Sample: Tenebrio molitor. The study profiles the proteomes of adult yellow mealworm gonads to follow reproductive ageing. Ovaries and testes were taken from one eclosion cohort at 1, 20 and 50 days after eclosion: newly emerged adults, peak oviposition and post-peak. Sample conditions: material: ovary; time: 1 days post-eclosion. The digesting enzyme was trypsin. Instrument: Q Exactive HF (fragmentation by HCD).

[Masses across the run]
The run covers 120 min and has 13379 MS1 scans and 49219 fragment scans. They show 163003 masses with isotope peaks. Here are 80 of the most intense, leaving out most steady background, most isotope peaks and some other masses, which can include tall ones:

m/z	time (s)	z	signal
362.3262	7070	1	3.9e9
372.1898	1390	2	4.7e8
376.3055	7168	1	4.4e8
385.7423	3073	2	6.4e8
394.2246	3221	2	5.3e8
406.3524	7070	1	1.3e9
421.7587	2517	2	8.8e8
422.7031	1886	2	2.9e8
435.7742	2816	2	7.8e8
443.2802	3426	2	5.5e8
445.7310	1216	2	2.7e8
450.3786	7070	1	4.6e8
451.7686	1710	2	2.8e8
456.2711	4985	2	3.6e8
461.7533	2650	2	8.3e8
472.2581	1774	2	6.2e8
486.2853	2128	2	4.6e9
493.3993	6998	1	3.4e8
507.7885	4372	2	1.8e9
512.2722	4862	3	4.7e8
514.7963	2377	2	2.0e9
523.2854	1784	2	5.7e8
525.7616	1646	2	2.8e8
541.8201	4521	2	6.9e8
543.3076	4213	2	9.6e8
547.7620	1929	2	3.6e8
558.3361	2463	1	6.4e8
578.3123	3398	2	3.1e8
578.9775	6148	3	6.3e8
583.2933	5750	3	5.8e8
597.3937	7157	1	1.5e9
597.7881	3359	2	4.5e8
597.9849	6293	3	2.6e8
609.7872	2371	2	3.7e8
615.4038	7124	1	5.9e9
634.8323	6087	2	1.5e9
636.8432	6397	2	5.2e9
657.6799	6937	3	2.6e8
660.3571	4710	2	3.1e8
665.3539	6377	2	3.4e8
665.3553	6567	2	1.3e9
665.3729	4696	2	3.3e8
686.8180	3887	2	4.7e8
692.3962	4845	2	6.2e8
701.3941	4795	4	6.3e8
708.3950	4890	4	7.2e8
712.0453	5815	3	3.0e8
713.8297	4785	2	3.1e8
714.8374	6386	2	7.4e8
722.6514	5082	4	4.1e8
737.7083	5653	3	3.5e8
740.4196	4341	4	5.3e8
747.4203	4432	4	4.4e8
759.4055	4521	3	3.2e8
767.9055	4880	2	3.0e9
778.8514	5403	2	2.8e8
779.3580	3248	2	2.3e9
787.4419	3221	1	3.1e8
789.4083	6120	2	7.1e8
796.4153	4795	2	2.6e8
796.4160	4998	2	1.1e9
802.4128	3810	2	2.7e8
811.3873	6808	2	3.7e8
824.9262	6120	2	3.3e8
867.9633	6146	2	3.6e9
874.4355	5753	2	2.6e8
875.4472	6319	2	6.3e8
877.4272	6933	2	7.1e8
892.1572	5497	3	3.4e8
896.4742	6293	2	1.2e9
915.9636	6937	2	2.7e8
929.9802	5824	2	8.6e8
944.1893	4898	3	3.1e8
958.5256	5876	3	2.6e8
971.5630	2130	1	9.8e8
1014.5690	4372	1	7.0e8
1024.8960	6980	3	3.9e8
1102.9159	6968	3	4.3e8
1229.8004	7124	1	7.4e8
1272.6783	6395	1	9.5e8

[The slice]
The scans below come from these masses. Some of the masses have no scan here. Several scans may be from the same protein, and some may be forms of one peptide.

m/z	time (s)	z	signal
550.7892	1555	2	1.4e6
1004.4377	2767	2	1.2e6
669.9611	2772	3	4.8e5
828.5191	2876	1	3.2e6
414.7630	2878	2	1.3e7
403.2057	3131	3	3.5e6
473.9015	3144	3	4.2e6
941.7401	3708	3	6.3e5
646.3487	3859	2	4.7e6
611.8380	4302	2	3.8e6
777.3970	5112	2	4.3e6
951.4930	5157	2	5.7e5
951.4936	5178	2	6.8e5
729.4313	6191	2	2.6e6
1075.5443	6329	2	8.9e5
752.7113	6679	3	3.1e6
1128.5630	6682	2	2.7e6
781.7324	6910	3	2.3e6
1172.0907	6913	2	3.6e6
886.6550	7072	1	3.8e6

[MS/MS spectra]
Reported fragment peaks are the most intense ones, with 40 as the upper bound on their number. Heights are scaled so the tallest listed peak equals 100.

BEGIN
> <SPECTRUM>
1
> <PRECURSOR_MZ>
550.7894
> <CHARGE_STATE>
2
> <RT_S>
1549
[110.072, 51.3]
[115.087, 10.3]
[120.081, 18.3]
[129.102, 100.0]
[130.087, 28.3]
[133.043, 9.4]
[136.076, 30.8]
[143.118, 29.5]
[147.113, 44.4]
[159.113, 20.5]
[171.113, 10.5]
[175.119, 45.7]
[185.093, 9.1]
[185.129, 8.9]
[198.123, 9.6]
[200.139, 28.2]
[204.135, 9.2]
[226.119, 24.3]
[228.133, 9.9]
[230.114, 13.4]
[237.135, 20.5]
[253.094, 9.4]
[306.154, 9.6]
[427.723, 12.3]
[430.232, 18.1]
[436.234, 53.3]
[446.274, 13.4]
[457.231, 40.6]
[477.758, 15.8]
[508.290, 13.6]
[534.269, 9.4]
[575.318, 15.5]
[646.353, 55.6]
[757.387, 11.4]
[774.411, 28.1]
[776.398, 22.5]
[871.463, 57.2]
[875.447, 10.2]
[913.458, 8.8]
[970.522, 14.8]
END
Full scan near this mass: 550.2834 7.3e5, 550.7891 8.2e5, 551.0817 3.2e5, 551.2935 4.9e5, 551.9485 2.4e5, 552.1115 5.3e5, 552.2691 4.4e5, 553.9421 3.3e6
Assignment: SVHDALC[+57.0215]AVK via the M+1 peak
How sure: 55%
Protein: T-complex protein 1 subunit alpha (GEV33_011814, A0A8J6HA99), if the peptide is right
Identified fragments: 110.072 imm(H); 129.102 y1-H2O+; 130.087 y1-NH3+; 133.043 imm(C(cam)); 147.113 y1+; 159.113 a2+; 306.154 b3-H2O+; 457.231 y8++; 776.398 y7+; 913.458 y8+

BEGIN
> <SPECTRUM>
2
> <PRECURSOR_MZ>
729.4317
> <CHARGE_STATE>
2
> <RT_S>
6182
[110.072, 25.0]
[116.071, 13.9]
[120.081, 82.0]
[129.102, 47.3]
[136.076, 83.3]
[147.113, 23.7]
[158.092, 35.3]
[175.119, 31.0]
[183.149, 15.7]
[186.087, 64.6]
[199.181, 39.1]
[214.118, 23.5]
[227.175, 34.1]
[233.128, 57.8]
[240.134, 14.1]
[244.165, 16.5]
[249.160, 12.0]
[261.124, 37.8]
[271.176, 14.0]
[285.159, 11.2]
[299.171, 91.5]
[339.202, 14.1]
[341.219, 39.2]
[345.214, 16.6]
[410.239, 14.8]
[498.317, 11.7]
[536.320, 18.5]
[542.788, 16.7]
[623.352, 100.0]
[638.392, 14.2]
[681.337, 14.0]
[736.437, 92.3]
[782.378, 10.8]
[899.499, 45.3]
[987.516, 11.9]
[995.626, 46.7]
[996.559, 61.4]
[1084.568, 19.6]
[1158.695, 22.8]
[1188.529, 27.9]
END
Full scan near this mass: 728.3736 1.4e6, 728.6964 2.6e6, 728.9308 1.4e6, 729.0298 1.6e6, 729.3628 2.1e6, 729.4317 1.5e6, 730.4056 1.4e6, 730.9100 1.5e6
Assignment: NAIYPIQAVNILK via the M+1 peak
How sure: 80%
Protein: T-complex protein 1 subunit alpha (GEV33_011814, A0A8J6HA99), if the peptide is right
Identified fragments: 129.102 y1-H2O+; 136.076 imm(Y); 147.113 y1+; 158.092 a2+; 186.087 b2+; 271.176 a3+; 299.171 b3+; 339.202 PIQ internal; 341.219 NIL internal; 410.239 PIQA internal; 498.317 y9++; 623.352 PIQAVN internal; 995.626 y9+; 1084.568 b10+; 1158.695 y10+

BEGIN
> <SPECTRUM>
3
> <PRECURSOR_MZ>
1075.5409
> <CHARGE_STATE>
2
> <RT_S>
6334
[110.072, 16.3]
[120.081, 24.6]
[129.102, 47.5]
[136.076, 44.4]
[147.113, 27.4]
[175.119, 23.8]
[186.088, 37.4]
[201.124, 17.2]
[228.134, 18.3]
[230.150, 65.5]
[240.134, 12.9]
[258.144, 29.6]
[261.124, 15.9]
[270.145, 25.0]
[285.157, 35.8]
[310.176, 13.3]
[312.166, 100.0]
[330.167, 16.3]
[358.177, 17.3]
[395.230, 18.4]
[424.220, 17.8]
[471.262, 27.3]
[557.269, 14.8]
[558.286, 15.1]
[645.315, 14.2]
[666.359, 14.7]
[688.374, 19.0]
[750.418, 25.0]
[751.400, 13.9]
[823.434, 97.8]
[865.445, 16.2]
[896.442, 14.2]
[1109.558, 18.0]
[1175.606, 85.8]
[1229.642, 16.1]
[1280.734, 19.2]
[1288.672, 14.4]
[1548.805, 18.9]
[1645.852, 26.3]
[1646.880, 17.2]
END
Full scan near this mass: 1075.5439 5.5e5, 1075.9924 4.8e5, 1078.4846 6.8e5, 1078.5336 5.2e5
Assignment: SSLESPPYLPNVDGGVINYK via the M+1 peak
How sure: 90%
Protein: Cytosolic Fe-S cluster assembly factor NUBP1 homolog (GEV33_013406, A0A8J6H7Y5)
Identified fragments: 129.102 y1-H2O+; 136.076 imm(Y); 147.113 y1+; 270.145 b3-H2O+; 310.176 y2+; 330.167 SLE internal; 358.177 PPY internal; 424.220 y3+; 471.262 PPYL internal; 750.418 y7+; 823.434 y15++; 865.445 y8+; 1175.606 y11+; 1548.805 y14+; 1645.852 y15+

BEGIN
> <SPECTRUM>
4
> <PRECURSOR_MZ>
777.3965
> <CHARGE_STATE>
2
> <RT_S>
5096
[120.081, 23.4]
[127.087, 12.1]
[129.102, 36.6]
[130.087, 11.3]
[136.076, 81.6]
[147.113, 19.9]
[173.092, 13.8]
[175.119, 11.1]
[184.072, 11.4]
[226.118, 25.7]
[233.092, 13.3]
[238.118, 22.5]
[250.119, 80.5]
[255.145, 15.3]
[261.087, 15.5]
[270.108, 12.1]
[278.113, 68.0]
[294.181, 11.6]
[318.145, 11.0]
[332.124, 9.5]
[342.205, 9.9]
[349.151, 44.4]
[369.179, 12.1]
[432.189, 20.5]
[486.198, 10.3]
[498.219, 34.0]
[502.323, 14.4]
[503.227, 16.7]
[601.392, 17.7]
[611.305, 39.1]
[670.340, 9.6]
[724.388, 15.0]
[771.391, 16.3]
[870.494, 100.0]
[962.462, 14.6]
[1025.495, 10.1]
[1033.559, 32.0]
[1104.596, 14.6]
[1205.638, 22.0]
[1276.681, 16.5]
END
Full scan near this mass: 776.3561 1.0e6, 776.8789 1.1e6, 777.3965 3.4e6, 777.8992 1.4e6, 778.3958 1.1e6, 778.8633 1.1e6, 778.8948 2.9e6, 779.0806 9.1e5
Assignment: NYATAYPGDVEIIK
How sure: 99%
Protein: Cytosolic Fe-S cluster assembly factor NUBP1 homolog (GEV33_013406, A0A8J6H7Y5)
Identified fragments: 129.102 y1-H2O+; 130.087 y1-NH3+; 136.076 imm(Y); 147.113 y1+; 173.092 AT internal; 250.119 a2+; 261.087 b2-NH3+; 270.108 PGD internal; 278.113 b2+; 318.145 YPG internal; 332.124 b3-NH3+; 342.205 VEI internal; 349.151 b3+; 369.179 PGDV internal; 432.189 b4-H2O+; 498.219 PGDVE internal; 502.323 y4+; 503.227 b5-H2O+; 601.392 y5+; 611.305 PGDVEI internal; 870.494 y8+; 1033.559 y9+; 1104.596 y10+; 1205.638 y11+; 1276.681 y12+

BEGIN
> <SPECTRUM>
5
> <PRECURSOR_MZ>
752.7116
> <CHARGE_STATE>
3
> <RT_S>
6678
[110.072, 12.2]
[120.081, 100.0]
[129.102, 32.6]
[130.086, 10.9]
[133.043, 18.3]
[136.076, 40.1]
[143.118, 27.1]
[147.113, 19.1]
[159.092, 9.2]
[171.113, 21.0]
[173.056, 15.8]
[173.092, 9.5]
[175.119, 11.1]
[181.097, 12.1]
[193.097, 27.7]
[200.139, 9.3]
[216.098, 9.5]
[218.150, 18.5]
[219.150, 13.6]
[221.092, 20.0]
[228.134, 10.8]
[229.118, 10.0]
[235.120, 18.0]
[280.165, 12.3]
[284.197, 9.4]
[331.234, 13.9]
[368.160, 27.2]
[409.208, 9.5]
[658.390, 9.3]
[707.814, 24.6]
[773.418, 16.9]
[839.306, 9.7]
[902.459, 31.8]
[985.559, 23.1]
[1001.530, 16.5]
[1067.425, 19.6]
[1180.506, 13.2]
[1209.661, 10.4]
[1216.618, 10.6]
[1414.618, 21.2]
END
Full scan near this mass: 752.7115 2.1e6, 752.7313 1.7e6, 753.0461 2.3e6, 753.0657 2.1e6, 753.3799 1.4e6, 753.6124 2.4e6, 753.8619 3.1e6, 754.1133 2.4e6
Assignment: GYFVEPTVFSQVEDNNVIAK
How sure: 99%
Protein: Aldehyde dehydrogenase domain-containing protein (GEV33_000440, A0A8J6HZJ6)
Identified fragments: 120.081 imm(F); 129.102 y1-H2O+; 130.086 y1-NH3+; 136.076 imm(Y); 147.113 y1+; 193.097 a2+; 200.139 y2-H2O+; 216.098 SQ internal; 218.150 y2+; 221.092 b2+; 228.134 QV internal; 229.118 VE internal; 284.197 VIA internal; 331.234 y3+; 368.160 b3+; 658.390 y6+; 773.418 y7+; 902.459 y8+; 1001.530 y9+; 1216.618 y11+

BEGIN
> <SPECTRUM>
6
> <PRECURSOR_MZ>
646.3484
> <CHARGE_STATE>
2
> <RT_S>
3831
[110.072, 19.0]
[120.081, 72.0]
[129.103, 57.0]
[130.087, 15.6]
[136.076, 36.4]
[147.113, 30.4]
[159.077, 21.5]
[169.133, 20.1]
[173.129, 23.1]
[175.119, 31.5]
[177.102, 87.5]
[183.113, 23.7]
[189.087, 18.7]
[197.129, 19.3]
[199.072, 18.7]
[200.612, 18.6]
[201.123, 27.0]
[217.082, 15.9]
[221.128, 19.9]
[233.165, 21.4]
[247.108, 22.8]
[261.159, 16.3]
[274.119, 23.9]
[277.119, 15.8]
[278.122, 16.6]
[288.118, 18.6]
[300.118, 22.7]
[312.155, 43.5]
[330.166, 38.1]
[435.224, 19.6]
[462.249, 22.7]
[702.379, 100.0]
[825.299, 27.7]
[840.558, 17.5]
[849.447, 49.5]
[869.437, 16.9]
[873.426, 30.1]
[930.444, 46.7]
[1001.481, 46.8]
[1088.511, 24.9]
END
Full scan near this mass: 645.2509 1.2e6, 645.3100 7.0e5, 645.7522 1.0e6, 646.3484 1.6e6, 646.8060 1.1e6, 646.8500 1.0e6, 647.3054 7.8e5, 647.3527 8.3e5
Assignment: LSEIFPATTGGAK
How sure: 90%
Protein: Cytosolic Fe-S cluster assembly factor NUBP1 homolog (GEV33_013406, A0A8J6H7Y5)
Identified fragments: 120.081 imm(F); 129.103 y1-H2O+; 130.087 y1-NH3+; 147.113 y1+; 173.129 a2+; 183.113 b2-H2O+; 201.123 b2+; 312.155 b3-H2O+; 330.166 b3+; 702.379 y8+; 849.447 y9+

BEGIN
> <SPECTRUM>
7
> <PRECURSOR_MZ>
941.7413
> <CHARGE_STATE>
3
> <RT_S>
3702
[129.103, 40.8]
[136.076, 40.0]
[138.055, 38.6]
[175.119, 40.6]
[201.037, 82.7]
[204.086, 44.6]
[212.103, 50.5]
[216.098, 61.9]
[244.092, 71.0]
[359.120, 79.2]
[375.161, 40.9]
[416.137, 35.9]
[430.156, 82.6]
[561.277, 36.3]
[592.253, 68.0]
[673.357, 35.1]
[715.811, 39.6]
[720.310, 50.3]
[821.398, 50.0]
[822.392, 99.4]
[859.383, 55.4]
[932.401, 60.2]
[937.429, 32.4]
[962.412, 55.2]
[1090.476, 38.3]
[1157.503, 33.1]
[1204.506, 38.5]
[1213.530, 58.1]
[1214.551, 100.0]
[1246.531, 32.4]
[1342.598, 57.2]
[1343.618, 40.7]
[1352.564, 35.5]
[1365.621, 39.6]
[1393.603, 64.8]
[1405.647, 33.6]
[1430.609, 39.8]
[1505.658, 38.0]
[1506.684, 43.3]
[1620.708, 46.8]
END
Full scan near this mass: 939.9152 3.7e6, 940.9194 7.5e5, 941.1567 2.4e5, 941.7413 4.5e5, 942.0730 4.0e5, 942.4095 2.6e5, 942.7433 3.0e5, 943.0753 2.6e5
Assignment: LTEENDRLDC[+57.0215]FPENGANQQGC[+57.0215]EAR
How sure: 90%
Protein: Cytosolic Fe-S cluster assembly factor NUBP1 homolog (GEV33_013406, A0A8J6H7Y5)
Identified fragments: 175.119 y1+; 359.120 END internal; 592.253 y5+; 715.811 y13++; 720.310 y6+; 962.412 y8+; 1090.476 y10+; 1204.506 y11+; 1246.531 b10+; 1393.603 b11+; 1430.609 y13+

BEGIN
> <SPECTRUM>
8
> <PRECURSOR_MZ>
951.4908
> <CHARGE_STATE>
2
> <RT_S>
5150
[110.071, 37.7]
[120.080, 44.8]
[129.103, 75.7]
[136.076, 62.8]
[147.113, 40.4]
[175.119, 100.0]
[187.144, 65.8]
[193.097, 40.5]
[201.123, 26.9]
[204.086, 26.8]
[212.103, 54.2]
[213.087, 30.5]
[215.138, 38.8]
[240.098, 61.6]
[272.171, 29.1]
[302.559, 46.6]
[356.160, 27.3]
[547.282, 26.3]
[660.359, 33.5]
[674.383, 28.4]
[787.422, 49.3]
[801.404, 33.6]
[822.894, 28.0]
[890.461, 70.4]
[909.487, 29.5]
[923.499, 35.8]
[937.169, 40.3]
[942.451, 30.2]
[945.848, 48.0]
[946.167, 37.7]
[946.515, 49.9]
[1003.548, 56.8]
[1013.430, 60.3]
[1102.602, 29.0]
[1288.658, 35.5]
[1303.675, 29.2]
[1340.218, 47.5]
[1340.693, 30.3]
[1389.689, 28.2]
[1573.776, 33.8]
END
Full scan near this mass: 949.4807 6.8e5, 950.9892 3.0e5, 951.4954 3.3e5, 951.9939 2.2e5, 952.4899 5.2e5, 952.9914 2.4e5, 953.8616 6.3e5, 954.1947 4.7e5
Assignment: TINPSTGEVITEIQQGSK
How sure: 99%
Protein: Aldehyde dehydrogenase domain-containing protein (GEV33_000440, A0A8J6HZJ6)
Identified fragments: 129.103 y1-H2O+; 147.113 y1+; 187.144 a2+; 215.138 b2+; 547.282 y5+; 660.359 y6+; 787.422 y15++; 890.461 y8+; 1003.548 y9+; 1102.602 y10+; 1288.658 y12+; 1573.776 y15+

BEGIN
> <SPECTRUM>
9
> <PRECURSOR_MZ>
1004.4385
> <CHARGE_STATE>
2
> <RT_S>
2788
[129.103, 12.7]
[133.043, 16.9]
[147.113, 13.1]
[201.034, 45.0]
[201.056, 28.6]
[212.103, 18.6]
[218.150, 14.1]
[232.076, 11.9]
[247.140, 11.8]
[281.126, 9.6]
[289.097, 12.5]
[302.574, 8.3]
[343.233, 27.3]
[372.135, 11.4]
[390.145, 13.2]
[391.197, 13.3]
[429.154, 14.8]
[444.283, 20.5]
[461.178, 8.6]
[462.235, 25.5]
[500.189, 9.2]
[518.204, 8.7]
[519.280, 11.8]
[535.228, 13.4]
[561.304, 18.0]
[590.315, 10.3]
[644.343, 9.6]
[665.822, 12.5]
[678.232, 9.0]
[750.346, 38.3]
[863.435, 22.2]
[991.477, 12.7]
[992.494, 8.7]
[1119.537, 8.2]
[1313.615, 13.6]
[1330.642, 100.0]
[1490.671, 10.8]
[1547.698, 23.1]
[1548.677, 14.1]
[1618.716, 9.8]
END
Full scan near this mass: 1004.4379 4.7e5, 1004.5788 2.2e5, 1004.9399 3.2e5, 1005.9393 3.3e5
Assignment: ASAC[+57.0215]AGC[+57.0215]PNQQIC[+57.0215]ASDVAK
How sure: 99%
Protein: Cytosolic Fe-S cluster assembly factor NUBP1 homolog (GEV33_013406, A0A8J6H7Y5)
Identified fragments: 129.103 y1-H2O+; 133.043 imm(C(cam)); 147.113 y1+; 212.103 b3-H2O+; 218.150 y2+; 232.076 AC[+57.0215] internal; 289.097 C[+57.0215]AG internal; 372.135 b4-H2O+; 390.145 b4+; 429.154 GC[+57.0215]PN internal; 461.178 b5+; 500.189 b6-H2O+; 518.204 b6+; 519.280 y5+; 590.315 y6+; 665.822 y12++; 678.232 b7+; 750.346 y7+; 863.435 y8+; 991.477 y9+; 1119.537 y10+; 1313.615 y12-NH3+; 1330.642 y12+; 1490.671 y13+; 1547.698 y14+; 1618.716 y15+

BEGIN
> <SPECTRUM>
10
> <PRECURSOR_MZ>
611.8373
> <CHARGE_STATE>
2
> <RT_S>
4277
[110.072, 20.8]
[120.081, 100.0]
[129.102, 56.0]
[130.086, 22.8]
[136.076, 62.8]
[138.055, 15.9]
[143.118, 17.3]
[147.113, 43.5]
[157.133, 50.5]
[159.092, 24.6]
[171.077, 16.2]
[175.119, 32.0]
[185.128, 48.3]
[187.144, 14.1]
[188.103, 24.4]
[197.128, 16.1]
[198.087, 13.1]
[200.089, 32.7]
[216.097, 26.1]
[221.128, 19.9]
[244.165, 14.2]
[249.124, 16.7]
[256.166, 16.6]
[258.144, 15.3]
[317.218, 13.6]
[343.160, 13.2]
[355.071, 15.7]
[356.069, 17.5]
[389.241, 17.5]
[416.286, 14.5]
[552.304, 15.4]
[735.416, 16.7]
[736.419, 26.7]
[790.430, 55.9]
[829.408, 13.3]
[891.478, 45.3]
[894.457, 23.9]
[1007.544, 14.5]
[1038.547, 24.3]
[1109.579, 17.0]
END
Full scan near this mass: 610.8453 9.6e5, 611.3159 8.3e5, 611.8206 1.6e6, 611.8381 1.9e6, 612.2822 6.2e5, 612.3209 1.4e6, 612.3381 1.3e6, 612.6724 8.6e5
Assignment: IAFTGSTEVGLK
How sure: 99%
Protein: Aldehyde dehydrogenase domain-containing protein (GEV33_000440, A0A8J6HZJ6)
Identified fragments: 120.081 imm(F); 129.102 y1-H2O+; 130.086 y1-NH3+; 147.113 y1+; 157.133 a2+; 185.128 b2+; 221.128 FT-CO internal; 249.124 FT internal; 317.218 y3+; 416.286 y4+; 790.430 y8+; 891.478 y9+; 1038.547 y10+; 1109.579 y11+
Probable second peptide in the scan: NTLDNLYLEK, charge 2, m/z 611.82; its peaks: 216.097 b2+; 389.241 y3+; 552.304 y4+; 894.457 y7+; 1007.544 y8+

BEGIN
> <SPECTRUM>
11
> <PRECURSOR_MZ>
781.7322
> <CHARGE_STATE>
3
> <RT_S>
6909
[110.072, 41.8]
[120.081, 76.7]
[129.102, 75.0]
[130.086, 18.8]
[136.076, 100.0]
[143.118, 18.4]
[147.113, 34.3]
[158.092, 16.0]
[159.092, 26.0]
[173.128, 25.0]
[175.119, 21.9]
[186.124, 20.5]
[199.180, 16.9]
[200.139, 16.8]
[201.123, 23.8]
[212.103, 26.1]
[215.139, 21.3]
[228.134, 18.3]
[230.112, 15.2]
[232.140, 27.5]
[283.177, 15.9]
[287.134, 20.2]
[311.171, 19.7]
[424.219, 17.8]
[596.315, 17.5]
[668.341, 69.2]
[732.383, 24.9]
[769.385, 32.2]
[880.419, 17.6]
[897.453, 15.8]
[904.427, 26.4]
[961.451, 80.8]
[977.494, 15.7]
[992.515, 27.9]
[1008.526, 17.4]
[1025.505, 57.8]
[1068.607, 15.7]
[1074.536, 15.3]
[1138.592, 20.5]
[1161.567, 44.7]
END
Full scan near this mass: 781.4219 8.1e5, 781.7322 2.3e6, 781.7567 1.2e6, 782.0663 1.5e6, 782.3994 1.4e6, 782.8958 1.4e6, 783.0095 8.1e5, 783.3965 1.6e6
Assignment: AGTVWVNTYNVLGAQTPFGGYK
How sure: 90%
Protein: Aldehyde dehydrogenase domain-containing protein (GEV33_000440, A0A8J6HZJ6)
Identified fragments: 120.081 imm(F); 129.102 y1-H2O+; 130.086 y1-NH3+; 136.076 imm(Y); 147.113 y1+; 159.092 imm(W); 173.128 TV-CO internal; 201.123 TV internal; 212.103 b3-H2O+; 230.112 b3+; 311.171 b4-H2O+; 424.219 y4+; 596.315 b6-H2O+; 668.341 y6+; 769.385 y7+; 880.419 y8-NH3+; 897.453 y8+; 1025.505 y10+; 1138.592 y11+
Probable second peptide in the scan: ATNVNIVDKLISLGGDNC[+57.0215]IIGR, charge 3, m/z 781.42; its peaks: 175.119 y1+; 232.140 y2+; 287.134 b3+; 732.383 y6+; 904.427 y8+; 961.451 y9+; 1068.607 b10+; 1074.536 y10+; 1161.567 y11+

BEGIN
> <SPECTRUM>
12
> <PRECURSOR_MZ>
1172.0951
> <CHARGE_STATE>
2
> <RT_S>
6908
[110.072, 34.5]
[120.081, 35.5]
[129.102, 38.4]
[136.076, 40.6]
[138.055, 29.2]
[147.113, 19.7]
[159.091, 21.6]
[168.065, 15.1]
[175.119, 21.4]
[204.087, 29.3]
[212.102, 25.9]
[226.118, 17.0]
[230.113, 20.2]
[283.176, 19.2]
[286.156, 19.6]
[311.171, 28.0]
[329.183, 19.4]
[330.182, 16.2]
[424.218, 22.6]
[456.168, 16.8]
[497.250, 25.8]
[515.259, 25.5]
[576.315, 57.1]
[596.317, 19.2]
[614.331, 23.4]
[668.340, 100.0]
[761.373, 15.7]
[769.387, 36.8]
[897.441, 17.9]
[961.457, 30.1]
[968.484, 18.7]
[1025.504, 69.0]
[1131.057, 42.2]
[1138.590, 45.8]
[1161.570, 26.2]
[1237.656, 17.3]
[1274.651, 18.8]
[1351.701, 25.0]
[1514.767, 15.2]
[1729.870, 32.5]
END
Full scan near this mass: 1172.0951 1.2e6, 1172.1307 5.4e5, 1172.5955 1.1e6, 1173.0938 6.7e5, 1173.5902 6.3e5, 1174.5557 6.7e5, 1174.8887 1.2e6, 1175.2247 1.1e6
Same neutral mass as scan 11, at another charge and at about the same time. Shared peaks include scan 11's b3+, y1+, y4+, y6+, y7+, y8+, y10+ and y11+.
Assignment: AGTVWVNTYNVLGAQTPFGGYK
How sure: 99%
Protein: Aldehyde dehydrogenase domain-containing protein (GEV33_000440, A0A8J6HZJ6)
Identified fragments: 120.081 imm(F); 129.102 y1-H2O+; 136.076 imm(Y); 147.113 y1+; 159.091 imm(W); 212.102 b3-H2O+; 230.113 b3+; 286.156 VW internal; 311.171 b4-H2O+; 329.183 b4+; 424.218 y4+; 497.250 b5-H2O+; 515.259 b5+; 596.317 b6-H2O+; 614.331 b6+; 668.340 y6+; 769.387 y7+; 897.441 y8+; 968.484 y9+; 1025.504 y10+; 1138.590 y11+; 1237.656 y12+; 1351.701 y13+; 1514.767 y14+

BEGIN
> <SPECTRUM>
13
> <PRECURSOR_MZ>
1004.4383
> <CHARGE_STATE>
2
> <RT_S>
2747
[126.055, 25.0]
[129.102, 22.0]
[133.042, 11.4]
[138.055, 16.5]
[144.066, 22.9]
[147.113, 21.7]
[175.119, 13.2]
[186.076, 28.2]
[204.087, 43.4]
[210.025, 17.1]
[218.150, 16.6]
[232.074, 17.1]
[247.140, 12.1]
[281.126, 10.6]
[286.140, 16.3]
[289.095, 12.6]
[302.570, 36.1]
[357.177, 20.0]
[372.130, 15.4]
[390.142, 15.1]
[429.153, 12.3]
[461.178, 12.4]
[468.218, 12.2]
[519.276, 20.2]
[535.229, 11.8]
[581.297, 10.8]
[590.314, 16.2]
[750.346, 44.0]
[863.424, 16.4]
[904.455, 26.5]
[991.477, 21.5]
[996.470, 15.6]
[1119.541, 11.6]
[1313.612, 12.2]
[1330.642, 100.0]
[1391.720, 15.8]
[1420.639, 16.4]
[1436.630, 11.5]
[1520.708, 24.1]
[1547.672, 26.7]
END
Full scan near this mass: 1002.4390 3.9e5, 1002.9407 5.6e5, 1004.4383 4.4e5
The same precursor as scan 9. The peaks in common include scan 9's y5+, y6+, y7+, y8+, y9+, y10+, y12+ and y14+.
Assignment: ASAC[+57.0215]AGC[+57.0215]PNQQIC[+57.0215]ASDVAK
How sure: 99%
Protein: Cytosolic Fe-S cluster assembly factor NUBP1 homolog (GEV33_013406, A0A8J6H7Y5)
Identified fragments: 129.102 y1-H2O+; 133.042 imm(C(cam)); 147.113 y1+; 218.150 y2+; 232.074 AC[+57.0215] internal; 286.140 DVA internal; 289.095 C[+57.0215]AG internal; 372.130 b4-H2O+; 390.142 b4+; 429.153 GC[+57.0215]PN internal; 461.178 b5+; 468.218 PNQQ internal; 519.276 y5+; 590.314 y6+; 750.346 y7+; 863.424 y8+; 991.477 y9+; 1119.541 y10+; 1313.612 y12-NH3+; 1330.642 y12+; 1547.672 y14+

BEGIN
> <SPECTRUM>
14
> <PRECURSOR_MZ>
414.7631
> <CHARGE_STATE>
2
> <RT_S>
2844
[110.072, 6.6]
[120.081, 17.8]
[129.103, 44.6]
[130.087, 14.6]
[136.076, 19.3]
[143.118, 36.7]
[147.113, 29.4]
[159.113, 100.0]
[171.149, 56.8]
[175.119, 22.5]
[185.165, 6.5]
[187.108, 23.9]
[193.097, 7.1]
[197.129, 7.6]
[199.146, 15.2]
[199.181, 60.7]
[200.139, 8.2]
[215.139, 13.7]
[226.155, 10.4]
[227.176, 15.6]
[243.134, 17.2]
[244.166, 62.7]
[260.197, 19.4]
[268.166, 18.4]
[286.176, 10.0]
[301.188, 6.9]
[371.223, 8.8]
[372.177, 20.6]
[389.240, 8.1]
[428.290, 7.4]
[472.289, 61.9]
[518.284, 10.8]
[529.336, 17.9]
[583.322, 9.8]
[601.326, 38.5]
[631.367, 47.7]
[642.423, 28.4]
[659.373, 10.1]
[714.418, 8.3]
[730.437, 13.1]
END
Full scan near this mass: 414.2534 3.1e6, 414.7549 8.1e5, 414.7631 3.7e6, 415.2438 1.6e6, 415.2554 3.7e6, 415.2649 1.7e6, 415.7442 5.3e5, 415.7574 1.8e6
Assignment: SVITALPK
How sure: 90%
Protein: Aldehyde dehydrogenase domain-containing protein (GEV33_000440, A0A8J6HZJ6)
Identified fragments: 129.103 y1-H2O+; 130.087 y1-NH3+; 147.113 y1+; 159.113 a2+; 187.108 b2+; 226.155 y2-H2O+; 244.166 y2+; 268.166 ITA-H2O internal; 286.176 ITA internal; 428.290 y4+; 529.336 y5+; 642.423 y6+

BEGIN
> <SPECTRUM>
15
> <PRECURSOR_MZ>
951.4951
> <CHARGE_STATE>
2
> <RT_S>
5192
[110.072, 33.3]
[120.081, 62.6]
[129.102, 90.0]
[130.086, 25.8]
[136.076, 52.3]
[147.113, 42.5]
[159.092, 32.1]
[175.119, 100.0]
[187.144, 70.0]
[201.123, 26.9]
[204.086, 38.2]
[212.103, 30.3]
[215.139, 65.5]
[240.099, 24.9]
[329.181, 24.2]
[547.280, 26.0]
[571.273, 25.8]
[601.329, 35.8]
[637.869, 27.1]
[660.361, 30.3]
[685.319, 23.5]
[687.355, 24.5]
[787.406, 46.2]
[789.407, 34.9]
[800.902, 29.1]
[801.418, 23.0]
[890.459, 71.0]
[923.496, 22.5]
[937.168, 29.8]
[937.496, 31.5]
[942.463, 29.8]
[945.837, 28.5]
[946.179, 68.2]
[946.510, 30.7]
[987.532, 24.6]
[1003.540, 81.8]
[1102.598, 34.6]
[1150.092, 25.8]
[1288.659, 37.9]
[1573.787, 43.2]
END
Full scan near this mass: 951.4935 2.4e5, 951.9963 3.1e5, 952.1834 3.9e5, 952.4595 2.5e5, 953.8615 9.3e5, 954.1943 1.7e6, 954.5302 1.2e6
Same precursor as scan 8. Shared peaks include scan 8's y5+, y6+, y8+, y9+, y10+, y12+, y15+ and y15++.
Assignment: TINPSTGEVITEIQQGSK
How sure: 99%
Protein: Aldehyde dehydrogenase domain-containing protein (GEV33_000440, A0A8J6HZJ6)
Identified fragments: 129.102 y1-H2O+; 130.086 y1-NH3+; 147.113 y1+; 187.144 a2+; 215.139 b2+; 329.181 b3+; 547.280 y5+; 571.273 PSTGEV internal; 660.361 y6+; 787.406 y15++; 789.407 y7+; 890.459 y8+; 1003.540 y9+; 1102.598 y10+; 1288.659 y12+; 1573.787 y15+

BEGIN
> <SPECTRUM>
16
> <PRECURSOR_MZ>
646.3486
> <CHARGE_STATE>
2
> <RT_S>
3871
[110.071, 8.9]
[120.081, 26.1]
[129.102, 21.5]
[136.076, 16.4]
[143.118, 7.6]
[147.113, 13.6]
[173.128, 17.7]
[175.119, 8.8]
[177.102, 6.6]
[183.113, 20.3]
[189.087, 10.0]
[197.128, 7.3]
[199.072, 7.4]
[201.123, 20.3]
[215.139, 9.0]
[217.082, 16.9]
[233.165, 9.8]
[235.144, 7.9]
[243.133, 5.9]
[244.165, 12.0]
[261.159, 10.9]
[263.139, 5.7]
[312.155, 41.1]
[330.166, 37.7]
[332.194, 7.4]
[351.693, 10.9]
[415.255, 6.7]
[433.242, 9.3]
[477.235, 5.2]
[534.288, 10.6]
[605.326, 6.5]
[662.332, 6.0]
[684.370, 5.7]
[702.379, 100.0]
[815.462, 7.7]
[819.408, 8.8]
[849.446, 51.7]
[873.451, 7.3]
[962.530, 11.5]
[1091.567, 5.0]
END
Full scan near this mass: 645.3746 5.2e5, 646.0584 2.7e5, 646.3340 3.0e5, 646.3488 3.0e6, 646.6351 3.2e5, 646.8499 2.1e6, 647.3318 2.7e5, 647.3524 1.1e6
The same precursor as scan 6. The peaks in common include scan 6's b2+, b3+, y1+, y8+ and y9+.
Assignment: LSEIFPATTGGAK
How sure: 99%
Protein: Cytosolic Fe-S cluster assembly factor NUBP1 homolog (GEV33_013406, A0A8J6H7Y5)
Identified fragments: 120.081 imm(F); 129.102 y1-H2O+; 147.113 y1+; 173.128 a2+; 183.113 b2-H2O+; 189.087 SE-CO internal; 199.072 SE-H2O internal; 201.123 b2+; 215.139 EI-CO internal; 217.082 SE internal; 233.165 IF-CO internal; 243.133 EI internal; 261.159 IF internal; 312.155 b3-H2O+; 330.166 b3+; 332.194 y4+; 351.693 y8++; 433.242 y5+; 477.235 SEIF internal; 534.288 y6+; 605.326 y7+; 684.370 y8-H2O+; 702.379 y8+; 849.446 y9+; 962.530 y10+; 1091.567 y11+

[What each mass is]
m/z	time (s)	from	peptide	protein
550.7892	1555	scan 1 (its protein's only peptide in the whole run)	SVHDALC[+57.0215]AVK via the M+1 peak (uncertain)	T-complex protein 1 subunit alpha (A0A8J6HA99), if the peptide is right (rests on one peptide)
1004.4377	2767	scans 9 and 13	ASAC[+57.0215]AGC[+57.0215]PNQQIC[+57.0215]ASDVAK	Cytosolic Fe-S cluster assembly factor NUBP1 homolog (A0A8J6H7Y5)
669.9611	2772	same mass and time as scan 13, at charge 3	ASAC[+57.0215]AGC[+57.0215]PNQQIC[+57.0215]ASDVAK	Cytosolic Fe-S cluster assembly factor NUBP1 homolog (A0A8J6H7Y5)
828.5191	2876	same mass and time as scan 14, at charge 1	SVITALPK	Aldehyde dehydrogenase domain-containing protein (A0A8J6HZJ6)
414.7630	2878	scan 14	SVITALPK	Aldehyde dehydrogenase domain-containing protein (A0A8J6HZJ6)
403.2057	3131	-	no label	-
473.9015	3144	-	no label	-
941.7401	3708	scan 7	LTEENDRLDC[+57.0215]FPENGANQQGC[+57.0215]EAR	Cytosolic Fe-S cluster assembly factor NUBP1 homolog (A0A8J6H7Y5)
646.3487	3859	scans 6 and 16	LSEIFPATTGGAK	Cytosolic Fe-S cluster assembly factor NUBP1 homolog (A0A8J6H7Y5)
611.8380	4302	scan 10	IAFTGSTEVGLK	Aldehyde dehydrogenase domain-containing protein (A0A8J6HZJ6)
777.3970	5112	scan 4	NYATAYPGDVEIIK	Cytosolic Fe-S cluster assembly factor NUBP1 homolog (A0A8J6H7Y5)
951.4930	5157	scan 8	TINPSTGEVITEIQQGSK	Aldehyde dehydrogenase domain-containing protein (A0A8J6HZJ6)
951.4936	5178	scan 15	TINPSTGEVITEIQQGSK	Aldehyde dehydrogenase domain-containing protein (A0A8J6HZJ6)
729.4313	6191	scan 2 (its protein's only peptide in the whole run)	NAIYPIQAVNILK via the M+1 peak (uncertain)	T-complex protein 1 subunit alpha (A0A8J6HA99), if the peptide is right (rests on one peptide)
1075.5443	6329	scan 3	SSLESPPYLPNVDGGVINYK via the M+1 peak	Cytosolic Fe-S cluster assembly factor NUBP1 homolog (A0A8J6H7Y5)
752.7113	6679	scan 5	GYFVEPTVFSQVEDNNVIAK	Aldehyde dehydrogenase domain-containing protein (A0A8J6HZJ6)
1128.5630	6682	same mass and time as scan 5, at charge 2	GYFVEPTVFSQVEDNNVIAK	Aldehyde dehydrogenase domain-containing protein (A0A8J6HZJ6)
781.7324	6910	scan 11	AGTVWVNTYNVLGAQTPFGGYK	Aldehyde dehydrogenase domain-containing protein (A0A8J6HZJ6)
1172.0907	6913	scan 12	AGTVWVNTYNVLGAQTPFGGYK	Aldehyde dehydrogenase domain-containing protein (A0A8J6HZJ6)
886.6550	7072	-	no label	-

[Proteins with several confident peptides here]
- Scans 3, 4, 6, 7, 9, 13 and 16: 5 peptides of Cytosolic Fe-S cluster assembly factor NUBP1 homolog (GEV33_013406, A0A8J6H7Y5). These scans cover residues 27-45, 250-262, 465-488, 538-551 and 925-944 of its 1329 residues.
- Scans 5, 8, 10, 11, 12, 14 and 15: 5 peptides of Aldehyde dehydrogenase domain-containing protein (GEV33_000440, A0A8J6HZJ6). These scans cover residues 140-157, 341-352, 478-497, 548-569 and 590-597 of its 600 residues.